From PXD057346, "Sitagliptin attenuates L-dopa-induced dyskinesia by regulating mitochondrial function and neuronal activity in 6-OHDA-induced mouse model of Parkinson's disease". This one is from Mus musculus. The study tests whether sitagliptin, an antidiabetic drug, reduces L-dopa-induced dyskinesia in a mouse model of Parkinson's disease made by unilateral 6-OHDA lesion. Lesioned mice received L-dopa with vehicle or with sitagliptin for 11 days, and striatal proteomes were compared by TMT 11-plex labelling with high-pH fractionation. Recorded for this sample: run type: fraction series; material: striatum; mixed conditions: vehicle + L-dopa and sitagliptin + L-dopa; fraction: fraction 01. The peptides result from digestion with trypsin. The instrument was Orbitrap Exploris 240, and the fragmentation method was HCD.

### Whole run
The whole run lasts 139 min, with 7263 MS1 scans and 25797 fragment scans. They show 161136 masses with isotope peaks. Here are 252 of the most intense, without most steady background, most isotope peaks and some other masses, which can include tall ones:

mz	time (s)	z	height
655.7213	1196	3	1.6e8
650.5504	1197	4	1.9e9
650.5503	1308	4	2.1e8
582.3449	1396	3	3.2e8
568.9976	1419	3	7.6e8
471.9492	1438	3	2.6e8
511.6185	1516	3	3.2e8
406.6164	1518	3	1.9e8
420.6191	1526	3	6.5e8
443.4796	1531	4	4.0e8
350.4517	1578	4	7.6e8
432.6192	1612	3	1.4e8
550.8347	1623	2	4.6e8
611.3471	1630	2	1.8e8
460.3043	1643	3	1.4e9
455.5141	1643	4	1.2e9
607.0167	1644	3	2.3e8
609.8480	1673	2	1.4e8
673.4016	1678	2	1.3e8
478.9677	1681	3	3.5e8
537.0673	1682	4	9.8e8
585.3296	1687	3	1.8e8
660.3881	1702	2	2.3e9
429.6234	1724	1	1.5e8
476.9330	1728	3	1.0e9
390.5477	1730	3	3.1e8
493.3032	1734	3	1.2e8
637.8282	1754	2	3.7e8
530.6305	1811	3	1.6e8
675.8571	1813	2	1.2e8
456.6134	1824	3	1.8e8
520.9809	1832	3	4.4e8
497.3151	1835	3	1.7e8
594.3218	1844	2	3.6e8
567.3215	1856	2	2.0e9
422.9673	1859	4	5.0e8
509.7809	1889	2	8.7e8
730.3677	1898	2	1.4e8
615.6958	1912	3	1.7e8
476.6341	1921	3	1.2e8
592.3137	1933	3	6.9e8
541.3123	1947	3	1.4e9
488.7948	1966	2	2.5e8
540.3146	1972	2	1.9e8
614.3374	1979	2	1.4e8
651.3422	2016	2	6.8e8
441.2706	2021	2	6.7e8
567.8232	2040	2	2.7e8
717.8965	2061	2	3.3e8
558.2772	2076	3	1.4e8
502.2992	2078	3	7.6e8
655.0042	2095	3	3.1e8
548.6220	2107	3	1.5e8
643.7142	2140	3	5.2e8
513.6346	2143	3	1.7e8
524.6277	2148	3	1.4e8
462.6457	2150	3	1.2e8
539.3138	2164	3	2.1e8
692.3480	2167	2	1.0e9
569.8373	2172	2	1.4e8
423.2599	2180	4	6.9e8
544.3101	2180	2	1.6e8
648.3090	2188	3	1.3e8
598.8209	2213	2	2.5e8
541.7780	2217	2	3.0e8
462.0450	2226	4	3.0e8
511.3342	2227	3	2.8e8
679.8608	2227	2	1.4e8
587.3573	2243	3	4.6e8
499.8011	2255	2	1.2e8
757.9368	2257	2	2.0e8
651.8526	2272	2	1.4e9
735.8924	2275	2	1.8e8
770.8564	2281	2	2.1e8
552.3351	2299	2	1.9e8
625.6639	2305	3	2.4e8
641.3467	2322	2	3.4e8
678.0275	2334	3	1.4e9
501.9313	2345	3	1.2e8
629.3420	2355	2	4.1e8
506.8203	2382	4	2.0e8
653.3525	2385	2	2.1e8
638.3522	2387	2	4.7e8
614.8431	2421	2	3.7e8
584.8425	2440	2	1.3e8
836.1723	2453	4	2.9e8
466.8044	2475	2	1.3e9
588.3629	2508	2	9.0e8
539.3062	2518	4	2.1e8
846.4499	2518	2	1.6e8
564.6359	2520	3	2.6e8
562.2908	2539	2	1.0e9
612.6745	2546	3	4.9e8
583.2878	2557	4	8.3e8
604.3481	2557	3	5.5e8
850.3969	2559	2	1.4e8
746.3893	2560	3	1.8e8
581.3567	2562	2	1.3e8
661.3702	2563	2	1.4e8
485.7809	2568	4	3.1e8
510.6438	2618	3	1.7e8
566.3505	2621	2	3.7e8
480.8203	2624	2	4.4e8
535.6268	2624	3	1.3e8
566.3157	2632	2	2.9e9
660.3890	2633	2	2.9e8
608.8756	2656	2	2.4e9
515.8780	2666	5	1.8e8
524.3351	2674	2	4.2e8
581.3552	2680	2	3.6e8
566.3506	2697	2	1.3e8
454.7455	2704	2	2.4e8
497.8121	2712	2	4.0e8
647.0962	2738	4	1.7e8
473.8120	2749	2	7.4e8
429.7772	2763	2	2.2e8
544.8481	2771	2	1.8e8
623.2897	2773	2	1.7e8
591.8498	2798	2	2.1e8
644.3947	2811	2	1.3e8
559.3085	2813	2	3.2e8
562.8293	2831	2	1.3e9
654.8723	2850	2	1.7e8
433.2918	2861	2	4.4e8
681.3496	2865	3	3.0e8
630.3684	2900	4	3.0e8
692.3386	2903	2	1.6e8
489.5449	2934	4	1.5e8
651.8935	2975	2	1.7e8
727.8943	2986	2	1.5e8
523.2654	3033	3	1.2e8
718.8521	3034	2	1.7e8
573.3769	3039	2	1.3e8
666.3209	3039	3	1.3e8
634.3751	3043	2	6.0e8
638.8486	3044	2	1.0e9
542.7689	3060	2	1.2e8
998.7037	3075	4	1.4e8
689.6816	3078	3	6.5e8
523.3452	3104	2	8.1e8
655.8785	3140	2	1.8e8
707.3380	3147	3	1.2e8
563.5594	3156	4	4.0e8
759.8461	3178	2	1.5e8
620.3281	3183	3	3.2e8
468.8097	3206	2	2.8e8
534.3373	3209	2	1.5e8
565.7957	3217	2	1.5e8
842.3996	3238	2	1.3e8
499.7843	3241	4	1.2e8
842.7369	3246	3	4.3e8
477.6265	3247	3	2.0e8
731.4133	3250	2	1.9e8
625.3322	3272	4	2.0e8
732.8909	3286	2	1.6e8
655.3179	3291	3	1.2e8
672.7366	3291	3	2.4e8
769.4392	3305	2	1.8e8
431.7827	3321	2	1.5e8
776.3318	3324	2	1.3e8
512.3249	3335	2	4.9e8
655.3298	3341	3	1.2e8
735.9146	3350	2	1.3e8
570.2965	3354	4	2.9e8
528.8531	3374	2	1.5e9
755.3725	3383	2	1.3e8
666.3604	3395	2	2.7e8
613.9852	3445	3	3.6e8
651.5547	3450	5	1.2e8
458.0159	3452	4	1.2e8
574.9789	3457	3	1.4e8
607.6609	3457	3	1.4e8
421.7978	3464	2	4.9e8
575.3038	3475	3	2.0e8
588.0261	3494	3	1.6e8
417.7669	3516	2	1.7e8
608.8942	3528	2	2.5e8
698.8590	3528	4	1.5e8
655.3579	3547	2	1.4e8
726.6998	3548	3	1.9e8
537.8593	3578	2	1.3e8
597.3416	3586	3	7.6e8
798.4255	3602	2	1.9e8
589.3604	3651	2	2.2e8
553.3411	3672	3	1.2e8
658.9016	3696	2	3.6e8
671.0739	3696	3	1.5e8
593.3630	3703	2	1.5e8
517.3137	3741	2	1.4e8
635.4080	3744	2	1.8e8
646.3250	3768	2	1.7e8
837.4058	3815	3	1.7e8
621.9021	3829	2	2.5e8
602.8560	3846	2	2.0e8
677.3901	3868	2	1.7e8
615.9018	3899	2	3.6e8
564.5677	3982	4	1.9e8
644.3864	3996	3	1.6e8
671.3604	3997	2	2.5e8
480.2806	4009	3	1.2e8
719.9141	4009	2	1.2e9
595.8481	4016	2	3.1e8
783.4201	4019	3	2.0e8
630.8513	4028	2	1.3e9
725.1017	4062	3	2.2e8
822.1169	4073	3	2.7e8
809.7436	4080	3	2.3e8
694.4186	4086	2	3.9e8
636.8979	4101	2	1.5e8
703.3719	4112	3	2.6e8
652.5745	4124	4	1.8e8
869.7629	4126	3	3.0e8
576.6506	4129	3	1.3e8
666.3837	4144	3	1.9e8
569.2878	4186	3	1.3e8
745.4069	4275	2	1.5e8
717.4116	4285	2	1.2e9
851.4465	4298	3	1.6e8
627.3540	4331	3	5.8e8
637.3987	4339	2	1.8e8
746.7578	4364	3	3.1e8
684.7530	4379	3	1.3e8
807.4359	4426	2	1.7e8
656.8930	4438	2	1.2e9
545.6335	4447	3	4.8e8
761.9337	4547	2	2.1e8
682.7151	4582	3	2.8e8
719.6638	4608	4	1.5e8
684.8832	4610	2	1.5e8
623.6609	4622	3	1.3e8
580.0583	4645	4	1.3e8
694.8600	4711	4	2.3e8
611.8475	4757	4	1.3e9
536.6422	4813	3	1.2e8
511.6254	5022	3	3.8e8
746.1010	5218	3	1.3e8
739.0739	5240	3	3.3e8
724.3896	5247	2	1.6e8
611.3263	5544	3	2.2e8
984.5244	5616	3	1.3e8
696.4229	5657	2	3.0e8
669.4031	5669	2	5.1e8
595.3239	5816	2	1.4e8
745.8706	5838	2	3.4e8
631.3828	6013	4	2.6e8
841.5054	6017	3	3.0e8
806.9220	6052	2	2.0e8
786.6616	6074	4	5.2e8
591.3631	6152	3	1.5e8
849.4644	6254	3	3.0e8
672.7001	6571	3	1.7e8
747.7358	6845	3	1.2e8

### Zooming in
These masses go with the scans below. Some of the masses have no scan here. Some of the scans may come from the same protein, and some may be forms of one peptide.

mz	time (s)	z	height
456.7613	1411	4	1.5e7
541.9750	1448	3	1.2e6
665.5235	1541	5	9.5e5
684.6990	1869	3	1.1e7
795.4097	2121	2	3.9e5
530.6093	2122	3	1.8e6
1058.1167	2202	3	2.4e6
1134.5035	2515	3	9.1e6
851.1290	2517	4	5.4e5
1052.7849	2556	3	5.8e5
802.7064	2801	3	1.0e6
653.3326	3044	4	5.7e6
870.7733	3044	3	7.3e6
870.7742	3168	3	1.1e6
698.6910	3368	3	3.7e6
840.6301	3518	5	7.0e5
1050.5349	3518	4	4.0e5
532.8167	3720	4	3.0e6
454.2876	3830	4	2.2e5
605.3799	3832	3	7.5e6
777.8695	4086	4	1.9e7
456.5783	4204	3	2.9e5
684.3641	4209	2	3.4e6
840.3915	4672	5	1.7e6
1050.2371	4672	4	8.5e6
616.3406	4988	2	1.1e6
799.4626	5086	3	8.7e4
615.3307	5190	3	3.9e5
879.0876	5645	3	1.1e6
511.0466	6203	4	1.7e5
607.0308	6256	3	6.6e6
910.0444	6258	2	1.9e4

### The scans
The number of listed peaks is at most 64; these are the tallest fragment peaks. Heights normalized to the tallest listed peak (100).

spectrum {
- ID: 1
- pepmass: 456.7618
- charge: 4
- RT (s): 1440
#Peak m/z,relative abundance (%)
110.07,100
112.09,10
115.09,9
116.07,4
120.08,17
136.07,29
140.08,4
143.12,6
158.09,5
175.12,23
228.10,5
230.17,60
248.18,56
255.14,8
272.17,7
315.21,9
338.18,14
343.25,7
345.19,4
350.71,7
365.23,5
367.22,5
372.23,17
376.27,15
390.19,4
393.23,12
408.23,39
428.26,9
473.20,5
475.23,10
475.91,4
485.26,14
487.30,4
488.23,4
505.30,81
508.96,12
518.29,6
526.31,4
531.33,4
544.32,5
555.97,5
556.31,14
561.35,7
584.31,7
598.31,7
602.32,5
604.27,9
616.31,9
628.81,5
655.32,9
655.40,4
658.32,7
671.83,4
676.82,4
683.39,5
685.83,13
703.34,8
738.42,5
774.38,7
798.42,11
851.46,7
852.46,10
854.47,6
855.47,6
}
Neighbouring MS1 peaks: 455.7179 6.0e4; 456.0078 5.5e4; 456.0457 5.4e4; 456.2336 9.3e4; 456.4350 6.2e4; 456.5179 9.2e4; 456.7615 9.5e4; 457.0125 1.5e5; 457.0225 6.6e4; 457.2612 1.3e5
Candidate peptides:
1. [+229.1629]-LGGSRDPGPEK[+229.1629]PR [confident]
Peak assignments:
175.12  y1 +R
272.17  y2 +P
315.21  y3(2+) +K[+229.1629]
428.26  y5(2+) +PE
505.30  y7(2+) +PG
343.25  b1 +[+229.1629]-L
544.32  b4 +GGS
350.71  b5(2+) +R
408.23  b6(2+) +D
485.26  b8(2+) +PG
598.31  b10(2+) +PE
518.29  b11(3+) +K[+229.1629]
158.09  y1-NH3
255.14  y2-NH3
526.31  b4-H2O
683.39  b5-NH3
798.42  b6-NH3
738.42  PGPEK[+229.1629] internal
112.09  Imm-R-NH3
230.17  whole tag

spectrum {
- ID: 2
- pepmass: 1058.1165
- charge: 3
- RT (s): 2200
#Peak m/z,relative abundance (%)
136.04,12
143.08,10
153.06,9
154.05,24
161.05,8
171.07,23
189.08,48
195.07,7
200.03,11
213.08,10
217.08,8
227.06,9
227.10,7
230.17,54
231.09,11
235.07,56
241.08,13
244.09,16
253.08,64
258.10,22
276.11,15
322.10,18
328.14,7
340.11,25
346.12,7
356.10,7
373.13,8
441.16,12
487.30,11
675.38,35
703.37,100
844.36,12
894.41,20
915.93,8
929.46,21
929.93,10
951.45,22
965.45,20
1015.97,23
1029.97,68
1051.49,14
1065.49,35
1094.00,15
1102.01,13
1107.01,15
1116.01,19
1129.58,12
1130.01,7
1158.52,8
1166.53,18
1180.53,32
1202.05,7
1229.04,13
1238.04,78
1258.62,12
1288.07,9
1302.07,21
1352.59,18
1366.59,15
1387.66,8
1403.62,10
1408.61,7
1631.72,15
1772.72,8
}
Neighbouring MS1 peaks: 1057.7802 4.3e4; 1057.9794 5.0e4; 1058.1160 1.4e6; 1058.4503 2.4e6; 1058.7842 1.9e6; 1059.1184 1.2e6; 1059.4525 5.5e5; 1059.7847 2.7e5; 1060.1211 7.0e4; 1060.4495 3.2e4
Candidate peptides:
1. SEEK[+229.1629]PETVEEEDRAAEATEDQETSM[+15.9949]S [confident]
Peak assignments:
253.08  y2 +M[+15.9949]S
340.11  y3 +S
441.16  y4 +T
217.08  b2 +SE
346.12  b3 +E
703.37  b4 +K[+229.1629]
929.46  b6 +PE
1129.58  b8 +TV
1258.62  b9 +E
1387.66  b10 +E
1631.72  b12 +ED
894.41  b13(2+) +R
929.93  b14(2+) +A
965.45  b15(2+) +A
1029.97  b16(2+) +E
1065.49  b17(2+) +A
1116.01  b18(2+) +T
1180.53  b19(2+) +E
1238.04  b20(2+) +D
1302.07  b21(2+) +Q
1366.59  b22(2+) +E
235.07  y2-H2O
276.11  y3-CH4SO
322.10  y3-H2O
1107.01  b18-H2O(2+)
1229.04  b20-H2O(2+)
1408.61  b23-NH3(2+)
189.08  a2
675.38  a4
143.08  AA internal
213.08  ET-H2O internal
227.10  PE internal
231.09  ET internal
244.09  DQ internal
258.10  QE internal
328.14  PET internal
373.13  EDQ internal
487.30  EK[+229.1629] internal
230.17  whole tag

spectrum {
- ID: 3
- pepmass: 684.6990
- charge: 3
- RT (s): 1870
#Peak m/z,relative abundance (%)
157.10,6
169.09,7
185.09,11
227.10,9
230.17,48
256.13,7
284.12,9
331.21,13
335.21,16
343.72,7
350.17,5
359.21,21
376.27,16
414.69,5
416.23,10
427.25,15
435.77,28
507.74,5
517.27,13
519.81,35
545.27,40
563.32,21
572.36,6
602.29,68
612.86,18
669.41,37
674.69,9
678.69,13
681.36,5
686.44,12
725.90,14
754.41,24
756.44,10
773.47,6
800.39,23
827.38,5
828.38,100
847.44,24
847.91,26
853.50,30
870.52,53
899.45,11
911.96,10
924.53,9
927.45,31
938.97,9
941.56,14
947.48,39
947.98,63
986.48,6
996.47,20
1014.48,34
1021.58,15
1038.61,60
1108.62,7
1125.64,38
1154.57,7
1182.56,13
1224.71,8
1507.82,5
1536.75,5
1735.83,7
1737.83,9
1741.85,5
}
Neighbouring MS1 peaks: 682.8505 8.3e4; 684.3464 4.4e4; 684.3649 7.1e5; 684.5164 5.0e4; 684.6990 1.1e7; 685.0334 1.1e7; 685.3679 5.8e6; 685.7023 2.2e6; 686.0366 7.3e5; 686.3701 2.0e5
Candidate peptides:
1. [+229.1629]-EGEGPEVSPAPSPGRK[+229.1629] [confident]
Peak assignments:
376.27  y1 +K[+229.1629]
686.44  y4 +PGR
343.72  y4(2+)
773.47  y5 +S
870.52  y6 +P
435.77  y6(2+)
941.56  y7 +A
1038.61  y8 +P
519.81  y8(2+)
1125.64  y9 +S
563.32  y9(2+)
1224.71  y10 +V
612.86  y10(2+)
725.90  y12(2+) +PE
1507.82  y13 +G
754.41  y13(2+)
847.44  y15(2+) +GE
359.21  b1 +[+229.1629]-E
416.23  b2 +G
545.27  b3 +E
602.29  b4 +G
828.38  b6 +PE
927.45  b7 +V
1014.48  b8 +S
1182.56  b10 +PA
572.36  y3-NH3
669.41  y4-NH3
335.21  y4-NH3(2+)
756.44  y5-NH3
853.50  y6-NH3
427.25  y6-NH3(2+)
924.53  y7-NH3
1021.58  y8-NH3
1108.62  y9-NH3
996.47  b8-H2O
331.21  a1
517.27  a3
800.39  a6
899.45  a7
986.48  a8
1154.57  a10
678.69  prec-H2O(3+)
157.10  SP-CO internal
169.09  PA internal
185.09  SP internal
227.10  PE internal
256.13  SPA internal
284.12  EGP internal
230.17  whole tag

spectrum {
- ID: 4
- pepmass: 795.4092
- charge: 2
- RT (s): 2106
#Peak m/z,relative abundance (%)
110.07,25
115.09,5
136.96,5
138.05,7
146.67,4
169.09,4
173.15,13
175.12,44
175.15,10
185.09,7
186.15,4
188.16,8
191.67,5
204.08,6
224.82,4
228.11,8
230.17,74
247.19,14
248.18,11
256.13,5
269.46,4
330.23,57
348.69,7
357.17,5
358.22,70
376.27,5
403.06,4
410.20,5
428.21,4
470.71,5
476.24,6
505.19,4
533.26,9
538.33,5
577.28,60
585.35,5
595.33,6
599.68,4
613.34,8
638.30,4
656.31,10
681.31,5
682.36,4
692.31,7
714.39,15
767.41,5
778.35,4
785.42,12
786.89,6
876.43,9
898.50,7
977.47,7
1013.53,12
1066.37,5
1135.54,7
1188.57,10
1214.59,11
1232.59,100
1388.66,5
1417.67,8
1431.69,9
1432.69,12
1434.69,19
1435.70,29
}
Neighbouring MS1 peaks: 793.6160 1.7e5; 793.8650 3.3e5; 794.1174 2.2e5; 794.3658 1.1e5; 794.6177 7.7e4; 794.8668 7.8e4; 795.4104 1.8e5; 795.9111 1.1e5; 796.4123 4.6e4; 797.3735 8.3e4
Candidate peptides:
1. [+229.1629]-QPSATALN[+0.9840]TTAER [confident]
Peak assignments:
175.12  y1 +R
476.24  y4 +TAE
577.28  y5 +T
692.31  y6 +N[+0.9840]
876.43  y8 +AL
977.47  y9 +T
1135.54  y11 +SA
1232.59  y12 +P
358.22  b1 +[+229.1629]-Q
613.34  b4 +PSA
714.39  b5 +T
785.42  b6 +A
898.50  b7 +L
1013.53  b8 +N[+0.9840]
1214.59  y12-H2O
595.33  b4-H2O
767.41  b6-H2O
330.23  a1
585.35  a4
786.89  prec-NH3(2+)
185.09  PS internal
256.13  PSA internal
357.17  PSAT internal
428.21  PSATA internal
230.17  whole tag

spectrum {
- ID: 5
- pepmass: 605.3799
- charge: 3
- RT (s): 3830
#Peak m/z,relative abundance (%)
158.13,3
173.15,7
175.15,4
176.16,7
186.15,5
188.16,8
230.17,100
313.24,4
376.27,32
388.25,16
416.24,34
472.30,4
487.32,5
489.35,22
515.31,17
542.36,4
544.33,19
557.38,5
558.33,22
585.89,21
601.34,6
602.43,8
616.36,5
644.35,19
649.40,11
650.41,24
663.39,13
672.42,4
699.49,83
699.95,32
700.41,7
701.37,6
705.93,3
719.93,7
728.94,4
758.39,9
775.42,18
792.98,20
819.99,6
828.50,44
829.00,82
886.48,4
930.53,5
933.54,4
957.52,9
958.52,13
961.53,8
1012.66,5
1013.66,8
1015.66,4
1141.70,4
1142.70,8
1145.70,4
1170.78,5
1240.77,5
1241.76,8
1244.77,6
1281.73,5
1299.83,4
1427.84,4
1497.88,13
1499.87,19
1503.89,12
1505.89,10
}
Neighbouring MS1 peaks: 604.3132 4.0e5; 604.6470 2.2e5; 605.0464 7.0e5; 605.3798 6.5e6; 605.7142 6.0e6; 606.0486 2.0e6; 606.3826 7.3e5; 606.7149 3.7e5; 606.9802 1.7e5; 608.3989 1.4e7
Candidate peptides:
1. [+229.1629]-WVEGGK[+229.1629]PLLK[+229.1629] [confident]
Peak assignments:
376.27  y1 +K[+229.1629]
489.35  y2 +L
602.43  y3 +L
699.49  y4 +P
557.38  y6(2+) +GK[+229.1629]
1170.78  y7 +G
585.89  y7(2+)
1299.83  y8 +E
650.41  y8(2+)
699.95  y9(2+) +V
416.24  b1 +[+229.1629]-W
515.31  b2 +V
644.35  b3 +E
701.37  b4 +G
758.39  b5 +G
558.33  b6(2+) +K[+229.1629]
663.39  b8(2+) +PL
719.93  b9(2+) +L
388.25  a1
487.32  a2
616.36  a3
472.30  GGK[+229.1629] internal
601.34  EGGK[+229.1629] internal
230.17  whole tag

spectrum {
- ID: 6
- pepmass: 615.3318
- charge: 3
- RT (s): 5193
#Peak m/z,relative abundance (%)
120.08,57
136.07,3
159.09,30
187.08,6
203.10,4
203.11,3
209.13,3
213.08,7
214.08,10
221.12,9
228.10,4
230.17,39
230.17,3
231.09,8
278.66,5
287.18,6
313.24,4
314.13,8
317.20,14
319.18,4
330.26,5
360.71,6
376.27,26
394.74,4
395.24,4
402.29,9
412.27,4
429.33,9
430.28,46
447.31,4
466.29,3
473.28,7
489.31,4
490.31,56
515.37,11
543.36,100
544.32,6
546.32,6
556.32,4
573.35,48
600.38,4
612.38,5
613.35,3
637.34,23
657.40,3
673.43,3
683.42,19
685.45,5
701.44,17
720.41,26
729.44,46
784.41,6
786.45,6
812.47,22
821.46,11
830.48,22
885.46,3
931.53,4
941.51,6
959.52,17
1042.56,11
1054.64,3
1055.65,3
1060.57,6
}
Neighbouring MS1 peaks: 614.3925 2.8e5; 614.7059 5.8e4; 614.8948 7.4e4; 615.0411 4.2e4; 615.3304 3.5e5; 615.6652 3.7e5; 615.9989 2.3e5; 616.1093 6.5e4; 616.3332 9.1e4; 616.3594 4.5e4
Candidate peptides:
1. [+229.1629]-SLLWTETFM[+15.9949]NK[+229.1629] [confident]
Peak assignments:
376.27  y1 +K[+229.1629]
490.31  y2 +N
637.34  y3 +M[+15.9949]
319.18  y3(2+)
784.41  y4 +F
885.46  y5 +T
317.20  b1 +[+229.1629]-S
430.28  b2 +L
543.36  b3 +L
729.44  b4 +W
830.48  b5 +T
959.52  b6 +E
1060.57  b7 +T
473.28  y2-NH3
573.35  y3-CH4SO
287.18  y3-CH4SO(2+)
720.41  y4-CH4SO
821.46  y5-CH4SO
412.27  b2-H2O
812.47  b5-H2O
941.51  b6-H2O
1042.56  b7-H2O
402.29  a2
515.37  a3
701.44  a4
931.53  a6
203.10  TE-CO internal
213.08  TE-H2O internal
231.09  TE internal
120.08  Imm-F
159.09  Imm-W
230.17  whole tag

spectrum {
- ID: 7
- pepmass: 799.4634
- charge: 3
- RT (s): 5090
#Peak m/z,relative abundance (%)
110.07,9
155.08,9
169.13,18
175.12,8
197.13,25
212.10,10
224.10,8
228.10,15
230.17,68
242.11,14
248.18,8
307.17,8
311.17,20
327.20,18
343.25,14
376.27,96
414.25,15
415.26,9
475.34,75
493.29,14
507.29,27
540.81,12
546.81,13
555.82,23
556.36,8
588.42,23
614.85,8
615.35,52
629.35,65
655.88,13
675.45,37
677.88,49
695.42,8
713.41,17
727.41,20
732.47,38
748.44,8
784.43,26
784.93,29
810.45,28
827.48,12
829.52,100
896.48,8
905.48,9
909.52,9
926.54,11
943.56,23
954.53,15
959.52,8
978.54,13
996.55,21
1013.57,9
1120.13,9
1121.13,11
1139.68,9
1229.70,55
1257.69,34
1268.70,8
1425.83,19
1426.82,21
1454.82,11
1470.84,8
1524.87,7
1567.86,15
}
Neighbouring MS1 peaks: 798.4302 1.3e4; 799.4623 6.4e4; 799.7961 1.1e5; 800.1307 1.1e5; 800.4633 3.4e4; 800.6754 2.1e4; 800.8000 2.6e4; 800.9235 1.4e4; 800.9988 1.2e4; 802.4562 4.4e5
Candidate peptides:
1. [+229.1629]-INVRDVSPFPVNPGSIVK[+229.1629] [confident]
Peak assignments:
376.27  y1 +K[+229.1629]
475.34  y2 +V
588.42  y3 +I
675.45  y4 +S
732.47  y5 +G
829.52  y6 +P
415.26  y6(2+)
943.56  y7 +N
1139.68  y9 +PV
1470.84  y12 +SPF
343.25  b1 +[+229.1629]-I
556.36  b3 +NV
827.48  b5 +RD
414.25  b5(2+)
1013.57  b7 +VS
507.29  b7(2+)
555.82  b8(2+) +P
1257.69  b9 +F
629.35  b9(2+)
677.88  b10(2+) +P
727.41  b11(2+) +V
1567.86  b12 +N
784.43  b12(2+)
926.54  y7-NH3
695.42  b4-NH3
810.45  b5-NH3
909.52  b6-NH3
996.55  b7-NH3
546.81  b8-H2O(2+)
896.48  b15-NH3(2+)
1229.70  a9
155.08  PG internal
169.13  PV-CO internal
197.13  PV internal
212.10  NP internal
224.10  PGS-H2O internal
242.11  PGS internal
311.17  PVN internal
230.17  whole tag
784.93  b12(2+) isotope

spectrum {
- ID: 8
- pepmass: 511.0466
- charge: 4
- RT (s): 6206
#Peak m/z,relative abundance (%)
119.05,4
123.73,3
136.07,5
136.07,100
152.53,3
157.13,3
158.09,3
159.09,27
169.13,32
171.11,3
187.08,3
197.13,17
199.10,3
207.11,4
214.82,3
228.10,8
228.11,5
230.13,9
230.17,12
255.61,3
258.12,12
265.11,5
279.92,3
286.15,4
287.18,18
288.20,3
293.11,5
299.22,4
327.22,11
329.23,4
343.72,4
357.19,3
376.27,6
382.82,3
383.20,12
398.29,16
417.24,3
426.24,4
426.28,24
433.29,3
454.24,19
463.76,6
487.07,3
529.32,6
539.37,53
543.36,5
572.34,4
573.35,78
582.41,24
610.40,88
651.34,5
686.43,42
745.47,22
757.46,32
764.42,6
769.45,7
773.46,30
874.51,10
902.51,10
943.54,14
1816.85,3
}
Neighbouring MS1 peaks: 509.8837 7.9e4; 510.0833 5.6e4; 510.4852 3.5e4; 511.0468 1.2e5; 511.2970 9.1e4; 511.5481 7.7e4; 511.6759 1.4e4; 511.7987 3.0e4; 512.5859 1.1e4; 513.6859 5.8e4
Candidate peptides: no confident match

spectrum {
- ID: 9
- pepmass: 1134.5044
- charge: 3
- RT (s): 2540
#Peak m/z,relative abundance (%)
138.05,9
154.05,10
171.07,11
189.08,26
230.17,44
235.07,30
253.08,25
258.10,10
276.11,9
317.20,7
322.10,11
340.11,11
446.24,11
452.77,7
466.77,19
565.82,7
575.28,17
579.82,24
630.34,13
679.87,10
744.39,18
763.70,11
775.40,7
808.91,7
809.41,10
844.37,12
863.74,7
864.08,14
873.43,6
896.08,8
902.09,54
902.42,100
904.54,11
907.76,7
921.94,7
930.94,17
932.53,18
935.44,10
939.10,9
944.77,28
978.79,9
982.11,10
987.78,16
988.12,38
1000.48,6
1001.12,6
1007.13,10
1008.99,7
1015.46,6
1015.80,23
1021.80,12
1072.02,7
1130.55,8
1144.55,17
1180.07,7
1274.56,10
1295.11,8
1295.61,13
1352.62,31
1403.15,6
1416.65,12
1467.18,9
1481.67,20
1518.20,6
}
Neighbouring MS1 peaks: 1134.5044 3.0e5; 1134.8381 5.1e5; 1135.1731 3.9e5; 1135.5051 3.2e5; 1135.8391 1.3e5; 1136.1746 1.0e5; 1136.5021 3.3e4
Against scan 2, this peptide measures about 229.16 Da heavier. Recurring here: that scan's y2 and y3. Moved by the same mass, divided by the ion's charge: that scan's b2 to 446.24, b3 to 575.28, b4 to 932.53, b13(2+) to 1008.99, b16(2+) to 1144.55.
Candidate peptides:
1. [+229.1629]-SEEK[+229.1629]PETVEEEDRAAEATEDQETSM[+15.9949]S [confident]
Peak assignments:
253.08  y2 +M[+15.9949]S
340.11  y3 +S
317.20  b1 +[+229.1629]-S
446.24  b2 +E
575.28  b3 +E
932.53  b4 +K[+229.1629]
466.77  b4(2+)
579.82  b6(2+) +PE
630.34  b7(2+) +T
679.87  b8(2+) +V
744.39  b9(2+) +E
808.91  b10(2+) +E
873.43  b11(2+) +E
930.94  b12(2+) +D
1008.99  b13(2+) +R
1144.55  b16(2+) +AAE
1180.07  b17(2+) +A
1295.11  b19(2+) +TE
1352.62  b20(2+) +D
1416.65  b21(2+) +Q
189.08  y2-CH4SO
235.07  y2-H2O
276.11  y3-CH4SO
322.10  y3-H2O
921.94  b12-H2O(2+)
1000.48  b13-NH3(2+)
904.54  a4
230.17  whole tag
809.41  b10(2+) isotope
1295.61  b19(2+) isotope

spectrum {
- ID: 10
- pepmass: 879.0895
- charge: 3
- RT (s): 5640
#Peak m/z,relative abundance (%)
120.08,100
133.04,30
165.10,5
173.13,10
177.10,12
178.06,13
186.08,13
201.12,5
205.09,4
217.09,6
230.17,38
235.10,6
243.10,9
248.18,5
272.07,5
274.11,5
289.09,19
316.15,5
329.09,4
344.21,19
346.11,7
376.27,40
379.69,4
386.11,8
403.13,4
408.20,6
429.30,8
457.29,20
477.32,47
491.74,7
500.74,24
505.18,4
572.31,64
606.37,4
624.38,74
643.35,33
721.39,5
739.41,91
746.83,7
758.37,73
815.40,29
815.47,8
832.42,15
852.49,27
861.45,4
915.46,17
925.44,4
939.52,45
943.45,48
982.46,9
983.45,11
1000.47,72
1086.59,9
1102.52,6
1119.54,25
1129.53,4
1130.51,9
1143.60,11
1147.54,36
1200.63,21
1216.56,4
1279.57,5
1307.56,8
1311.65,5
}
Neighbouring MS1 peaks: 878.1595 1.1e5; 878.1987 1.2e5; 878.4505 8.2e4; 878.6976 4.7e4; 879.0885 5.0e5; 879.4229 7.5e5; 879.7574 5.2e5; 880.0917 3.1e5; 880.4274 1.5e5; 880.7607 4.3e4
Candidate peptides:
1. [+229.1629]-NIDADGQGFC[+57.0215]QGGFSIDFTK[+229.1629] [confident]
Peak assignments:
376.27  y1 +K[+229.1629]
477.32  y2 +T
624.38  y3 +F
739.41  y4 +D
852.49  y5 +I
939.52  y6 +S
1086.59  y7 +F
1143.60  y8 +G
1200.63  y9 +G
344.21  b1 +[+229.1629]-N
457.29  b2 +I
572.31  b3 +D
643.35  b4 +A
758.37  b5 +D
815.40  b6 +G
943.45  b7 +Q
1000.47  b8 +G
1147.54  b9 +F
1307.56  b10 +C[+57.0215]
606.37  y3-H2O
721.39  y4-H2O
1311.65  y10-NH3
925.44  b7-H2O
982.46  b8-H2O
983.45  b8-NH3
1129.53  b9-H2O
1130.51  b9-NH3
429.30  a2
915.46  a7
1119.54  a9
1279.57  a10
173.13  SI-CO internal
177.10  GF-CO internal
186.08  GQ internal
201.12  SI internal
205.09  GF internal
217.09  FS-H2O internal
235.10  FS internal
243.10  GQG internal
289.09  C[+57.0215]Q internal
316.15  SID internal
346.11  C[+57.0215]QG internal
403.13  C[+57.0215]QGG internal
120.08  Imm-F
133.04  Imm-C(cam)
230.17  whole tag

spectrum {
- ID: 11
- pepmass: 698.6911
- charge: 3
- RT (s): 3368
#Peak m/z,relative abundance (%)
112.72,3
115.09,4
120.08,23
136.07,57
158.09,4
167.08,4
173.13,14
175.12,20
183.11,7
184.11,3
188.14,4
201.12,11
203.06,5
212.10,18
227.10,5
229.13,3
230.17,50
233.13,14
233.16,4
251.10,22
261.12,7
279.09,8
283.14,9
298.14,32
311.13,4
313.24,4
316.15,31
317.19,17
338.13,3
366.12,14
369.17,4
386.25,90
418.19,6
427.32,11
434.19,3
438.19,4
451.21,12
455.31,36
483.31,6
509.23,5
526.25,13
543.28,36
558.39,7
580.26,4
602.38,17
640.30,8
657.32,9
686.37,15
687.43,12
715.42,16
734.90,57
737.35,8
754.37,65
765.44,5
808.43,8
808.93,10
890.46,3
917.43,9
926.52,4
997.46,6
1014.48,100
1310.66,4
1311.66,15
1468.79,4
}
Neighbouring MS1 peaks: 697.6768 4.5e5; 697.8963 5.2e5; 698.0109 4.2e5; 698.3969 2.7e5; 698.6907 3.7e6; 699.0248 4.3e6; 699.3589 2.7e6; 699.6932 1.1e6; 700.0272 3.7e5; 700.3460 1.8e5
Candidate peptides:
1. LSDYFPK[+229.1629]PYPNPEAAR [confident]
Peak assignments:
175.12  y1 +R
317.19  y3 +AA
543.28  y5 +PE
657.32  y6 +N
754.37  y7 +P
917.43  y8 +Y
1014.48  y9 +P
686.37  y10(2+) +K[+229.1629]
1468.79  y11 +P
734.90  y11(2+)
808.43  y12(2+) +F
201.12  b2 +LS
316.15  b3 +D
158.09  y1-NH3
229.13  y2-NH3
526.25  y5-NH3
640.30  y6-NH3
737.35  y7-NH3
997.46  y9-NH3
183.11  b2-H2O
298.14  b3-H2O
173.13  a2
184.11  PN-CO internal
203.06  SD internal
212.10  PN internal
227.10  PE internal
233.13  PY-CO internal
251.10  DY-CO internal
261.12  PY internal
279.09  DY internal
283.14  YF-CO internal
311.13  YF internal
366.12  SDY internal
369.17  PEAA internal
427.32  PK[+229.1629]-CO internal
438.19  PNPE internal
455.31  PK[+229.1629] internal
509.23  PNPEA internal
580.26  PNPEAA internal
602.38  FPK[+229.1629] internal
715.42  PK[+229.1629]PY internal
765.44  YFPK[+229.1629] internal
926.52  PK[+229.1629]PYPN internal
120.08  Imm-F
136.07  Imm-Y
230.17  whole tag
808.93  y12(2+) isotope

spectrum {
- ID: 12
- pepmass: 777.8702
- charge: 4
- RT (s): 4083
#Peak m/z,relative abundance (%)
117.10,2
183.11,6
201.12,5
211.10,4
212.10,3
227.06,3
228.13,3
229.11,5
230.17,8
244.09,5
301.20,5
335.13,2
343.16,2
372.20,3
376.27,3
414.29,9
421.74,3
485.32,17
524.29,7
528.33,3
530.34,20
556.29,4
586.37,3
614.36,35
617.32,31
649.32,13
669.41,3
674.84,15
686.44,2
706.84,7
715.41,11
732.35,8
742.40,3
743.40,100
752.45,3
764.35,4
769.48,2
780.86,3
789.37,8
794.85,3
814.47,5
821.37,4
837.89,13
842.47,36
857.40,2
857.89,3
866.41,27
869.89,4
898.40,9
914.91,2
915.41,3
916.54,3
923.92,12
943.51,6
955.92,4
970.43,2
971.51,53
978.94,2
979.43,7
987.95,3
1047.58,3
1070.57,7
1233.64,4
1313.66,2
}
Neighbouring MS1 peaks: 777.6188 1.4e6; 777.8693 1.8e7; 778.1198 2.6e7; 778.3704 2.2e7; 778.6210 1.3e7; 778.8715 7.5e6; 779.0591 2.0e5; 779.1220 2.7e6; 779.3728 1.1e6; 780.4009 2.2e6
Candidate peptides:
1. [+229.1629]-ALAEEVEVQDGPNDDGEM[+15.9949]FMRPGK[+229.1629] [tentative]
2. [+229.1629]-ALAEEVEVQDGPNDDGEMFM[+15.9949]RPGK[+229.1629] [tentative]
Positional isomers that this scan does not fully resolve.
Peak assignments, taking the likeliest candidate:
376.27  y1 +K[+229.1629]
530.34  y3 +PG
686.44  y4 +R
556.29  y7(2+) +M[+15.9949]FM
649.32  y9(2+) +GE
706.84  y10(2+) +D
764.35  y11(2+) +D
821.37  y12(2+) +N
869.89  y13(2+) +P
898.40  y14(2+) +G
955.92  y15(2+) +D
301.20  b1 +[+229.1629]-A
414.29  b2 +L
485.32  b3 +A
614.36  b4 +E
743.40  b5 +E
842.47  b6 +V
971.51  b7 +E
1070.57  b8 +V
1313.66  b10 +QD
669.41  y4-NH3
1047.58  y7-CH4SO
524.29  y7-CH4SO(2+)
1233.64  y9-CH4SO
617.32  y9-CH4SO(2+)
674.84  y10-CH4SO(2+)
732.35  y11-CH4SO(2+)
789.37  y12-CH4SO(2+)
837.89  y13-CH4SO(2+)
866.41  y14-CH4SO(2+)
923.92  y15-CH4SO(2+)
586.37  a4
715.41  a5
814.47  a6
943.51  a7
201.12  EV-CO internal
211.10  EV-H2O internal
212.10  PN internal
228.13  VQ internal
229.11  EV internal
244.09  QD internal
343.16  VQD internal
230.17  whole tag

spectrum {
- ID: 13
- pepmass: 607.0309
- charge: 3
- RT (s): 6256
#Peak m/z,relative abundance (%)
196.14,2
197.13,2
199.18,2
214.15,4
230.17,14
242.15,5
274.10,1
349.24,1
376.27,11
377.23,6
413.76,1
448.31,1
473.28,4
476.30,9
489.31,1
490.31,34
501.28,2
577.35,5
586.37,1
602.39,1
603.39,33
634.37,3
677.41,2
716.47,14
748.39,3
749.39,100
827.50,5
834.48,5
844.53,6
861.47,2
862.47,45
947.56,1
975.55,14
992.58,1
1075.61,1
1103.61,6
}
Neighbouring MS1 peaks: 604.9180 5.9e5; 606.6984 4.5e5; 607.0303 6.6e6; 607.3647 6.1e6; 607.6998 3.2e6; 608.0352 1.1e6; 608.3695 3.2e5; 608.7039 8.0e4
Candidate peptides:
1. [+229.1629]-FVTGDIIQIINK[+229.1629] [confident]
Peak assignments:
376.27  y1 +K[+229.1629]
490.31  y2 +N
603.39  y3 +I
716.47  y4 +I
844.53  y5 +Q
377.23  b1 +[+229.1629]-F
476.30  b2 +V
577.35  b3 +T
634.37  b4 +G
749.39  b5 +D
862.47  b6 +I
975.55  b7 +I
1103.61  b8 +Q
473.28  y2-NH3
586.37  y3-NH3
827.50  y5-NH3
349.24  a1
448.31  a2
834.48  a6
947.56  a7
1075.61  a8
214.15  IQ-CO internal
242.15  IQ internal
274.10  TGD internal
230.17  whole tag

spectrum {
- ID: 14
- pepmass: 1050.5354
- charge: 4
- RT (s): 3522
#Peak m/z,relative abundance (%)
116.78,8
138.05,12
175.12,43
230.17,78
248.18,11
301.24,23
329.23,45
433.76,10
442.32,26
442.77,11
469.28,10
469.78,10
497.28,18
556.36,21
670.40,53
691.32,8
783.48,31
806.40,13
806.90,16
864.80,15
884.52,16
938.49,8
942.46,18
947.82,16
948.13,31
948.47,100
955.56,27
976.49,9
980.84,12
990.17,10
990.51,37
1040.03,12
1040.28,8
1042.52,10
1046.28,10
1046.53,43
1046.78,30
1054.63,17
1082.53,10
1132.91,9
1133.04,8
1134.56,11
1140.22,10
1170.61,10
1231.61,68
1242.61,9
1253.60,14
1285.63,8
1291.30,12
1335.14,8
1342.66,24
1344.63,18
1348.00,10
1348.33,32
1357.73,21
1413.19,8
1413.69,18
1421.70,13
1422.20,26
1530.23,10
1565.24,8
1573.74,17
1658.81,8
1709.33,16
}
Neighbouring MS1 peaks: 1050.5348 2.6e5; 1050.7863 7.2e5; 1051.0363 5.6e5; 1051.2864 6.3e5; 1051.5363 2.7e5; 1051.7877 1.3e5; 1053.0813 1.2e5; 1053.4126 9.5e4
Candidate peptides:
1. [+229.1629]-VINNITAVSSEPPVREGC[+57.0215]SENK[+229.1629]QPSATALNTTAER [fairly confident]
Peak assignments:
175.12  y1 +R
691.32  y6
976.49  y9 +TAL
1134.56  y11 +SA
1231.61  y12 +P
1421.70  y24(2+)
948.13  y24(3+)
329.23  b1 +[+229.1629]-V
442.32  b2 +I
556.36  b3 +N
670.40  b4 +N
783.48  b5 +I
884.52  b6 +T
955.56  b7 +A
1054.63  b8 +V
1357.73  b11 +SSE
990.17  b23(3+)
1413.19  y24-NH3(2+)
301.24  a1
1046.28  prec-NH3(4+)
230.17  whole tag
948.47  y24(3+) isotope
1046.53  prec-NH3(4+) isotope
1046.78  prec-NH3(4+) 2nd isotope
1413.69  y24-NH3(2+) isotope
1422.20  y24(2+) isotope

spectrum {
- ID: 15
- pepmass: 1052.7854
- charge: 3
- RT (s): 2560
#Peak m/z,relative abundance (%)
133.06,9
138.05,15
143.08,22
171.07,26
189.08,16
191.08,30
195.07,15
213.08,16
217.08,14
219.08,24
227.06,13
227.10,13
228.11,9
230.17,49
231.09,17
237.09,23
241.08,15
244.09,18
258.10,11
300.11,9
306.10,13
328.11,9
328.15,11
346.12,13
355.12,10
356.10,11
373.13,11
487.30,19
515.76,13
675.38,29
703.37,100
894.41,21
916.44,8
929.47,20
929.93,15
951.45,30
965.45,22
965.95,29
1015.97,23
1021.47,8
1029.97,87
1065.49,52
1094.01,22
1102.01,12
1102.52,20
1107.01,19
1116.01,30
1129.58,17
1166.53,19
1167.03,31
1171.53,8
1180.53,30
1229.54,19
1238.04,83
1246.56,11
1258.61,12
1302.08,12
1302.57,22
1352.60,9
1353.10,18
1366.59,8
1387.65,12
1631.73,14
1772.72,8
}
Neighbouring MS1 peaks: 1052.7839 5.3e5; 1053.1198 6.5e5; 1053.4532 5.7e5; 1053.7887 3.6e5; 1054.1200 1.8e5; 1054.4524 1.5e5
Compared with scan 2, the neutral mass is about 15.99 Da lighter. Shared peaks include that scan's b15(2+), b16(2+), b17(2+), b18(2+), b19(2+), b20(2+), b21(2+) and b22(2+). Moved by the same mass: scan 2's y2 to 237.09.
Candidate peptides:
1. SEEK[+229.1629]PETVEEEDRAAEATEDQETSMS [confident]
Peak assignments:
237.09  y2 +MS
217.08  b2 +SE
346.12  b3 +E
703.37  b4 +K[+229.1629]
929.47  b6 +PE
515.76  b7(2+) +T
1129.58  b8 +V
1258.61  b9 +E
1387.65  b10 +E
1631.73  b12 +ED
894.41  b13(2+) +R
929.93  b14(2+) +A
965.45  b15(2+) +A
1029.97  b16(2+) +E
1065.49  b17(2+) +A
1116.01  b18(2+) +T
1180.53  b19(2+) +E
1238.04  b20(2+) +D
1302.08  b21(2+) +Q
1366.59  b22(2+) +E
219.08  y2-H2O
306.10  y3-H2O
328.11  b3-H2O
1021.47  b16-NH3(2+)
1107.01  b18-H2O(2+)
1171.53  b19-H2O(2+)
1229.54  b20-NH3(2+)
189.08  a2
675.38  a4
143.08  AA internal
213.08  ET-H2O internal
227.10  PE internal
231.09  ET internal
244.09  DQ internal
258.10  QE internal
328.15  PET internal
355.12  EDQ-H2O internal
373.13  EDQ internal
487.30  EK[+229.1629] internal
230.17  whole tag
965.95  b15(2+) isotope
1302.57  b21(2+) isotope

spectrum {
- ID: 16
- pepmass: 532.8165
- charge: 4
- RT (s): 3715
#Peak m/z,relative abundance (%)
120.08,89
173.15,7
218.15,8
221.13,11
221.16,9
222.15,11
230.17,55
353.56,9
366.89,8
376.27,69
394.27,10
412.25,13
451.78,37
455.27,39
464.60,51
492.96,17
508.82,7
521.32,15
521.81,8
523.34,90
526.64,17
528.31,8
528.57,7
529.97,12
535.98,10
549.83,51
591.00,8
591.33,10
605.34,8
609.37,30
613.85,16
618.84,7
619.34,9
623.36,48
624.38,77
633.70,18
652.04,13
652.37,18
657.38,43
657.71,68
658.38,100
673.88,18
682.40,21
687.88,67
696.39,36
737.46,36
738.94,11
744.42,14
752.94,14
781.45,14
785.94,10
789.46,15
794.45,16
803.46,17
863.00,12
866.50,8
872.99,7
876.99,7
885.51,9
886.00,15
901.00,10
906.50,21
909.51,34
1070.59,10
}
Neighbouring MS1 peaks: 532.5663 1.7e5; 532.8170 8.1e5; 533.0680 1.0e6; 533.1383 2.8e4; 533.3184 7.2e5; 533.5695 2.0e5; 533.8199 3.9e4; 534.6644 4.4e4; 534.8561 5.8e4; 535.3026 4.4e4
Candidate peptides:
1. [+229.1629]-SLK[+229.1629]DRGFELTFK[+229.1629] [confident]
Peak assignments:
376.27  y1 +K[+229.1629]
523.34  y2 +F
624.38  y3 +T
737.46  y4 +L
866.50  y5 +E
1070.59  y7 +GF
613.85  y8(2+) +R
394.27  b3(2+) +[+229.1629]-SLK[+229.1629]
451.78  b4(2+) +D
353.56  b5(3+) +R
696.39  b8(2+) +GFE
464.60  b8(3+)
752.94  b9(2+) +L
803.46  b10(2+) +T
535.98  b10(3+)
876.99  b11(2+) +F
605.34  y8-NH3(2+)
521.32  b5-NH3(2+)
549.83  b6-NH3(2+)
623.36  b7-NH3(2+)
687.88  b8-NH3(2+)
744.42  b9-NH3(2+)
794.45  b10-H2O(2+)
528.31  prec-H2O(4+)
120.08  Imm-F
230.17  whole tag
528.57  prec-H2O(4+) isotope

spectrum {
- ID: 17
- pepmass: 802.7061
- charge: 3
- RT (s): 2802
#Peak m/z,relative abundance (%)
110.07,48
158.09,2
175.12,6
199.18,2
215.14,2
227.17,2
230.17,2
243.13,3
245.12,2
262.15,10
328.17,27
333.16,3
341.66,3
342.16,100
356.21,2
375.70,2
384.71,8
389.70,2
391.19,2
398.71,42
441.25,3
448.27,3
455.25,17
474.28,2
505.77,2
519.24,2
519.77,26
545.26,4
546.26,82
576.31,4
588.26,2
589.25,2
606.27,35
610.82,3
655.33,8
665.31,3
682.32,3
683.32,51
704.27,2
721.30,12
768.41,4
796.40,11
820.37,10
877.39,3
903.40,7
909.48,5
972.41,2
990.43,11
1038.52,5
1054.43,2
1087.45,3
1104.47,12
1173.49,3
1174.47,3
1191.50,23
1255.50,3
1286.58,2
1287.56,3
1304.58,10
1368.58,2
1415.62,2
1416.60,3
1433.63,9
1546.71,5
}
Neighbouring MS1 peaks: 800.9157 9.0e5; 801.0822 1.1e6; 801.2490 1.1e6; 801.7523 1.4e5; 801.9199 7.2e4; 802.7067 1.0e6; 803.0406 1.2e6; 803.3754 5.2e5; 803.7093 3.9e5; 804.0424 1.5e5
Candidate peptides:
1. [+229.1629]-GSGN[+0.9840]HLLELSNSM[+15.9949]VDSQESR [fairly confident]
Peak assignments:
175.12  y1 +R
262.15  y2 +S
391.19  y3 +E
519.24  y4 +Q
606.27  y5 +S
721.30  y6 +D
820.37  y7 +V
1054.43  y9 +SM[+15.9949]
1255.50  y11 +SN
1368.58  y12 +L
546.26  b4
683.32  b5 +H
342.16  b5(2+)
796.40  b6 +L
398.71  b6(2+)
909.48  b7 +L
455.25  b7(2+)
1038.52  b8 +E
519.77  b8(2+)
576.31  b9(2+) +L
158.09  y1-NH3
245.12  y2-NH3
588.26  y5-H2O
589.25  y5-NH3
704.27  y6-NH3
903.40  y8-CH4SO
990.43  y9-CH4SO
1104.47  y10-CH4SO
1191.50  y11-CH4SO
1304.58  y12-CH4SO
1433.63  y13-CH4SO
1546.71  y14-CH4SO
665.31  b5-H2O
333.16  b5-H2O(2+)
389.70  b6-H2O(2+)
610.82  b10-H2O(2+)
655.33  a5
768.41  a6
199.18  LL-CO internal
215.14  LE-CO internal
227.17  LL internal
243.13  LE internal
356.21  LLE internal
110.07  Imm-H
230.17  whole tag

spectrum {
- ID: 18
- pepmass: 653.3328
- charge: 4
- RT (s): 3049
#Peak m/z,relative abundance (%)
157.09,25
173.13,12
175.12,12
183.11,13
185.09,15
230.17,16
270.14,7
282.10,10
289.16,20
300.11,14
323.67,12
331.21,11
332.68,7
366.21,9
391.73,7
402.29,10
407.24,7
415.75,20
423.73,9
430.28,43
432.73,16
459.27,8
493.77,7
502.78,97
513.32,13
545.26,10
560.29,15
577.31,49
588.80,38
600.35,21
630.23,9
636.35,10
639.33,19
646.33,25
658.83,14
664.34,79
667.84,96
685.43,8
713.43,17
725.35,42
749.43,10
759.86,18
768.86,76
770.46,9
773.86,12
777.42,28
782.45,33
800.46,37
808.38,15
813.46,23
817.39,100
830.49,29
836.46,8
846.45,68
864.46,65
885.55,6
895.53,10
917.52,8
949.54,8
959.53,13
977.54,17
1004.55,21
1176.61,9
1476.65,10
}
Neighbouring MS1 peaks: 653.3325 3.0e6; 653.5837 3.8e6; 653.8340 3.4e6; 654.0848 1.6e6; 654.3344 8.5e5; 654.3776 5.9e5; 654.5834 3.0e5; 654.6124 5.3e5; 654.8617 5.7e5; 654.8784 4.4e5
Candidate peptides:
1. [+229.1629]-TVM[+15.9949]SLSLPSDGTGDSSPGSGK[+229.1629]R [confident]
Peak assignments:
175.12  y1 +R
830.49  y6
415.75  y6(2+)
917.52  y7 +S
459.27  y7(2+)
1004.55  y8 +S
502.78  y8(2+)
560.29  y9(2+) +D
588.80  y10(2+) +G
639.33  y11(2+) +T
667.84  y12(2+) +G
725.35  y13(2+) +D
768.86  y14(2+) +S
817.39  y15(2+) +P
545.26  y15(3+)
331.21  b1 +[+229.1629]-T
430.28  b2 +V
577.31  b3 +M[+15.9949]
664.34  b4 +S
777.42  b5 +L
864.46  b6 +S
977.54  b7 +L
813.46  y6-NH3
407.24  y6-NH3(2+)
493.77  y8-H2O(2+)
658.83  y12-H2O(2+)
759.86  y14-H2O(2+)
808.38  y15-H2O(2+)
513.32  b3-CH4SO
600.35  b4-CH4SO
646.33  b4-H2O
713.43  b5-CH4SO
800.46  b6-CH4SO
846.45  b6-H2O
959.53  b7-H2O
402.29  a2
636.35  a4
749.43  a5
836.46  a6
949.54  a7
157.09  PS-CO internal
185.09  PS internal
282.10  PSD-H2O internal
300.11  PSD internal
230.17  whole tag

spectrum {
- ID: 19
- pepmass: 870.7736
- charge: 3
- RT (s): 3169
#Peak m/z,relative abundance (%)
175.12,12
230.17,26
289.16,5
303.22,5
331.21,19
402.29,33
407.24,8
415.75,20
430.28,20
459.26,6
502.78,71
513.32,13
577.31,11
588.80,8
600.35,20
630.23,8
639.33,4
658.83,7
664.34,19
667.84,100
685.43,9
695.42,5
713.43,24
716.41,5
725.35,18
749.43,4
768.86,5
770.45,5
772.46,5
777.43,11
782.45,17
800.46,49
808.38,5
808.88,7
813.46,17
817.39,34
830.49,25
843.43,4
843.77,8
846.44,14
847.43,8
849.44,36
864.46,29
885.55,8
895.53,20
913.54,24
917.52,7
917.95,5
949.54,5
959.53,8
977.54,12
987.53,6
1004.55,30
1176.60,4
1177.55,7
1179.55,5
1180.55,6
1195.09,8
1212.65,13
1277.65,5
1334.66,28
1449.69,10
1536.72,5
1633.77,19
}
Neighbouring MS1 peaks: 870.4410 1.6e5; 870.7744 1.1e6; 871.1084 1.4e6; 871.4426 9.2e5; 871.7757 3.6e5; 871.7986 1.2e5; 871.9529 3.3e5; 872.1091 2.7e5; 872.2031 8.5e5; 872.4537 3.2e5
Same neutral mass as scan 18, in a different charge state, but 2 min later. Shared peaks include that scan's y8, y8(2+), y10(2+), y11(2+), y12(2+), y13(2+), y14(2+) and y15(2+).
Candidate peptides:
1. [+229.1629]-TVM[+15.9949]SLSLPSDGTGDSSPGSGK[+229.1629]R [confident]
Peak assignments:
175.12  y1 +R
830.49  y6
415.75  y6(2+)
917.52  y7 +S
459.26  y7(2+)
1004.55  y8 +S
502.78  y8(2+)
1176.60  y10 +GD
588.80  y10(2+)
1277.65  y11 +T
639.33  y11(2+)
1334.66  y12 +G
667.84  y12(2+)
1449.69  y13 +D
725.35  y13(2+)
1536.72  y14 +S
768.86  y14(2+)
1633.77  y15 +P
817.39  y15(2+)
331.21  b1 +[+229.1629]-T
430.28  b2 +V
577.31  b3 +M[+15.9949]
664.34  b4 +S
777.43  b5 +L
864.46  b6 +S
977.54  b7 +L
716.41  y5-NH3
813.46  y6-NH3
407.24  y6-NH3(2+)
987.53  y8-NH3
658.83  y12-H2O(2+)
808.38  y15-H2O(2+)
808.88  y15-NH3(2+)
513.32  b3-CH4SO
600.35  b4-CH4SO
713.43  b5-CH4SO
800.46  b6-CH4SO
846.44  b6-H2O
913.54  b7-CH4SO
959.53  b7-H2O
1212.65  b10-CH4SO
303.22  a1
402.29  a2
749.43  a5
949.54  a7
849.44  prec-CH4SO(3+)
230.17  whole tag

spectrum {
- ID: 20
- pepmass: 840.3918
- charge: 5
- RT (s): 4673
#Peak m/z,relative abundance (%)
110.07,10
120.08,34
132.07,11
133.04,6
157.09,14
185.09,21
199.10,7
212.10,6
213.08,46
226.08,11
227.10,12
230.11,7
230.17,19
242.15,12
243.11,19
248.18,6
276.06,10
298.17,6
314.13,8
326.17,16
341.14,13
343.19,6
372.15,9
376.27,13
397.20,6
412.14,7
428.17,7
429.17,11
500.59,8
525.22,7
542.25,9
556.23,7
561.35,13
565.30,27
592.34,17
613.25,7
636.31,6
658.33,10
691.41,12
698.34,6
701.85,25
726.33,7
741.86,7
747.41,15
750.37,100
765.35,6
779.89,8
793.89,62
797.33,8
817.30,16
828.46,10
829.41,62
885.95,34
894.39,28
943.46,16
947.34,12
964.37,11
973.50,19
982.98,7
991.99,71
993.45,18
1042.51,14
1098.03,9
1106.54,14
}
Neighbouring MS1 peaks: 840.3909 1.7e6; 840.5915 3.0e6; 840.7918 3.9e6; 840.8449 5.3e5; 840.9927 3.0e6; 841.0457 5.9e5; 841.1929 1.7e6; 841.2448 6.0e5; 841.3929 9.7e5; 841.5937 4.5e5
Candidate peptides:
1. NQEGLC[+57.0215]DFPSPENSQGILQTPDIASPSADRPEGEGQK[+229.1629] [confident]
Peak assignments:
376.27  y1 +K[+229.1629]
561.35  y3 +GQ
747.41  y5 +GE
973.50  y7 +PE
565.30  y8(2+) +R
658.33  y10(2+) +AD
701.85  y11(2+) +S
750.37  y12(2+) +P
500.59  y12(3+)
793.89  y13(2+) +S
829.41  y14(2+) +A
885.95  y15(2+) +I
943.46  y16(2+) +D
991.99  y17(2+) +P
1042.51  y18(2+) +T
1106.54  y19(2+) +Q
243.11  b2 +NQ
372.15  b3 +E
429.17  b4 +G
542.25  b5 +L
817.30  b7 +C[+57.0215]D
964.37  b8 +F
741.86  y12-NH3(2+)
982.98  y17-H2O(2+)
1098.03  y19-NH3(2+)
226.08  b2-NH3
412.14  b4-NH3
525.22  b5-NH3
947.34  b8-NH3
157.09  PS-CO internal
185.09  PS internal
199.10  TP internal
212.10  QT-H2O internal
213.08  PD internal
227.10  PE internal
230.11  QT internal
242.15  LQ internal
276.06  C[+57.0215]D internal
314.13  SPE internal
326.17  PDI internal
341.14  PEN internal
343.19  LQT internal
397.20  PDIA internal
428.17  SPEN internal
556.23  PENSQ internal
613.25  PENSQG internal
120.08  Imm-F
133.04  Imm-C(cam)
230.17  whole tag

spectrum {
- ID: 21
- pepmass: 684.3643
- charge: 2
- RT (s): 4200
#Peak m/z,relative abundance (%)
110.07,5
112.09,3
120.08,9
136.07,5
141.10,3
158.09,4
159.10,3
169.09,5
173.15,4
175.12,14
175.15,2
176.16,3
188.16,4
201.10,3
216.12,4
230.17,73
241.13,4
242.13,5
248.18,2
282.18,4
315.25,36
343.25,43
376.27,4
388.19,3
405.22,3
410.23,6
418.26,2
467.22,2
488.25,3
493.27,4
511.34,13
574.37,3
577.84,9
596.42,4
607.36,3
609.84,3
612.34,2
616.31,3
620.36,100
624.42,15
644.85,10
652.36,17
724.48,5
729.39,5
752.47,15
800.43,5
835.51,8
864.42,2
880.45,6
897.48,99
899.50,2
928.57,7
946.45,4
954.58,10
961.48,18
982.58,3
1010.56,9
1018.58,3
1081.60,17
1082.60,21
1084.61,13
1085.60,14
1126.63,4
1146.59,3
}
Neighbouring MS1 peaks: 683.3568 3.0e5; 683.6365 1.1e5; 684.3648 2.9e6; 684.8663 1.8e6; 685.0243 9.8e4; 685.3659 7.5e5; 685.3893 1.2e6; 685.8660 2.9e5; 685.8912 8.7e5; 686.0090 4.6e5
Candidate peptides:
1. [+229.1629]-LPALQM[+15.9949]FM[+15.9949]R [confident]
Peak assignments:
175.12  y1 +R
343.25  b1 +[+229.1629]-L
511.34  b3 +PA
624.42  b4 +L
752.47  b5 +Q
899.50  b6 +M[+15.9949]
158.09  y1-NH3
405.22  y3-CH4SO
864.42  y7-CH4SO
961.48  y8-CH4SO
835.51  b6-CH4SO
982.58  b7-CH4SO
315.25  a1
596.42  a4
724.48  a5
652.36  prec-CH4SO(2+)
282.18  PAL internal
410.23  PALQ internal
112.09  Imm-R-NH3
120.08  Imm-F
230.17  whole tag

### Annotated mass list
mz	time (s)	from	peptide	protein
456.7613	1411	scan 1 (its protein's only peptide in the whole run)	[+229.1629]-LGGSRDPGPEK[+229.1629]PR	Mast3 (rests on one peptide)
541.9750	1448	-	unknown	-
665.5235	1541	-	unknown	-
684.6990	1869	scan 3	[+229.1629]-EGEGPEVSPAPSPGRK[+229.1629]	Gprin3
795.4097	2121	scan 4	[+229.1629]-QPSATALN[+0.9840]TTAER	Gprin3
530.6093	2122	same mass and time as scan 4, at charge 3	[+229.1629]-QPSATALN[+0.9840]TTAER	Gprin3
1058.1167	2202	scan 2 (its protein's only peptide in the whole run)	SEEK[+229.1629]PETVEEEDRAAEATEDQETSM[+15.9949]S	Atcay (rests on one peptide)
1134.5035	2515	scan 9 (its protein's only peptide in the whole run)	[+229.1629]-SEEK[+229.1629]PETVEEEDRAAEATEDQETSM[+15.9949]S	Atcay (rests on one peptide)
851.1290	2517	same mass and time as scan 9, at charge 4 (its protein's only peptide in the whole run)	[+229.1629]-SEEK[+229.1629]PETVEEEDRAAEATEDQETSM[+15.9949]S	Atcay (rests on one peptide)
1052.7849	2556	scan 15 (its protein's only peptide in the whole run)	SEEK[+229.1629]PETVEEEDRAAEATEDQETSMS	Atcay (rests on one peptide)
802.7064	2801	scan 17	[+229.1629]-GSGN[+0.9840]HLLELSNSM[+15.9949]VDSQESR	Gprin3
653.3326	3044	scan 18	[+229.1629]-TVM[+15.9949]SLSLPSDGTGDSSPGSGK[+229.1629]R	Gprin3
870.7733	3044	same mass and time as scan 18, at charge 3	[+229.1629]-TVM[+15.9949]SLSLPSDGTGDSSPGSGK[+229.1629]R	Gprin3
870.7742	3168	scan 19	[+229.1629]-TVM[+15.9949]SLSLPSDGTGDSSPGSGK[+229.1629]R	Gprin3
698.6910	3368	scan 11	LSDYFPK[+229.1629]PYPNPEAAR	Cyc1
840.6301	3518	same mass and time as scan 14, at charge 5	[+229.1629]-VINNITAVSSEPPVREGC[+57.0215]SENK[+229.1629]QPSATALNTTAER	Gprin3
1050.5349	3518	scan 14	[+229.1629]-VINNITAVSSEPPVREGC[+57.0215]SENK[+229.1629]QPSATALNTTAER	Gprin3
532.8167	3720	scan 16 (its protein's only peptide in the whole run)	[+229.1629]-SLK[+229.1629]DRGFELTFK[+229.1629]	Ddost (rests on one peptide)
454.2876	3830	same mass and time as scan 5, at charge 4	[+229.1629]-WVEGGK[+229.1629]PLLK[+229.1629]	Dock9
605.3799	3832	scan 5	[+229.1629]-WVEGGK[+229.1629]PLLK[+229.1629]	Dock9
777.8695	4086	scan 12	[+229.1629]-ALAEEVEVQDGPNDDGEM[+15.9949]FMRPGK[+229.1629] (site uncertain)	Cyc1
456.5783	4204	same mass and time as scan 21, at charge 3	[+229.1629]-LPALQM[+15.9949]FM[+15.9949]R	Mpp1
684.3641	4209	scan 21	[+229.1629]-LPALQM[+15.9949]FM[+15.9949]R	Mpp1
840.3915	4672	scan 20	NQEGLC[+57.0215]DFPSPENSQGILQTPDIASPSADRPEGEGQK[+229.1629]	Gprin3
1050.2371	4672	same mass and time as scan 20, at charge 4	NQEGLC[+57.0215]DFPSPENSQGILQTPDIASPSADRPEGEGQK[+229.1629]	Gprin3
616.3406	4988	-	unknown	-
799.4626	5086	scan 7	[+229.1629]-INVRDVSPFPVNPGSIVK[+229.1629]	Dock9
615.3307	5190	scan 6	[+229.1629]-SLLWTETFM[+15.9949]NK[+229.1629]	Itgav
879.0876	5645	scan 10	[+229.1629]-NIDADGQGFC[+57.0215]QGGFSIDFTK[+229.1629]	Itgav
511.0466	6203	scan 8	unknown	-
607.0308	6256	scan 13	[+229.1629]-FVTGDIIQIINK[+229.1629]	Mpp1
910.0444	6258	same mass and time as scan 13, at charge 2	[+229.1629]-FVTGDIIQIINK[+229.1629]	Mpp1

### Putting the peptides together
- Scans 3, 4, 14, 17, 18, 19 and 20: 6 peptides of G protein-regulated inducer of neurite outgrowth 3 (Gprin3, Q8BWS5). These scans cover residues 181-252, 358-377, 561-576 and 590-611 of its 763 residues.
- Scans 5 and 7: 2 peptides of Dedicator of cytokinesis protein 9 (Dock9, Q8BIK4). These scans cover residues 812-821 and 1189-1206 of its 2055 residues.
- Scans 6 and 10: 2 peptides of Integrin alpha-V (Itgav, P43406). These scans cover residues 176-195 and 927-937 of its 1044 residues.
- Scans 11 and 12: 2 peptides of Cytochrome c1, heme protein, mitochondrial (Cyc1, Q9D0M3). These scans cover residues 147-186 of its 325 residues.
- Scans 13 and 21: 2 peptides of 55 kDa erythrocyte membrane protein (Mpp1, P70290). These scans cover residues 156-164 and 186-197 of its 466 residues.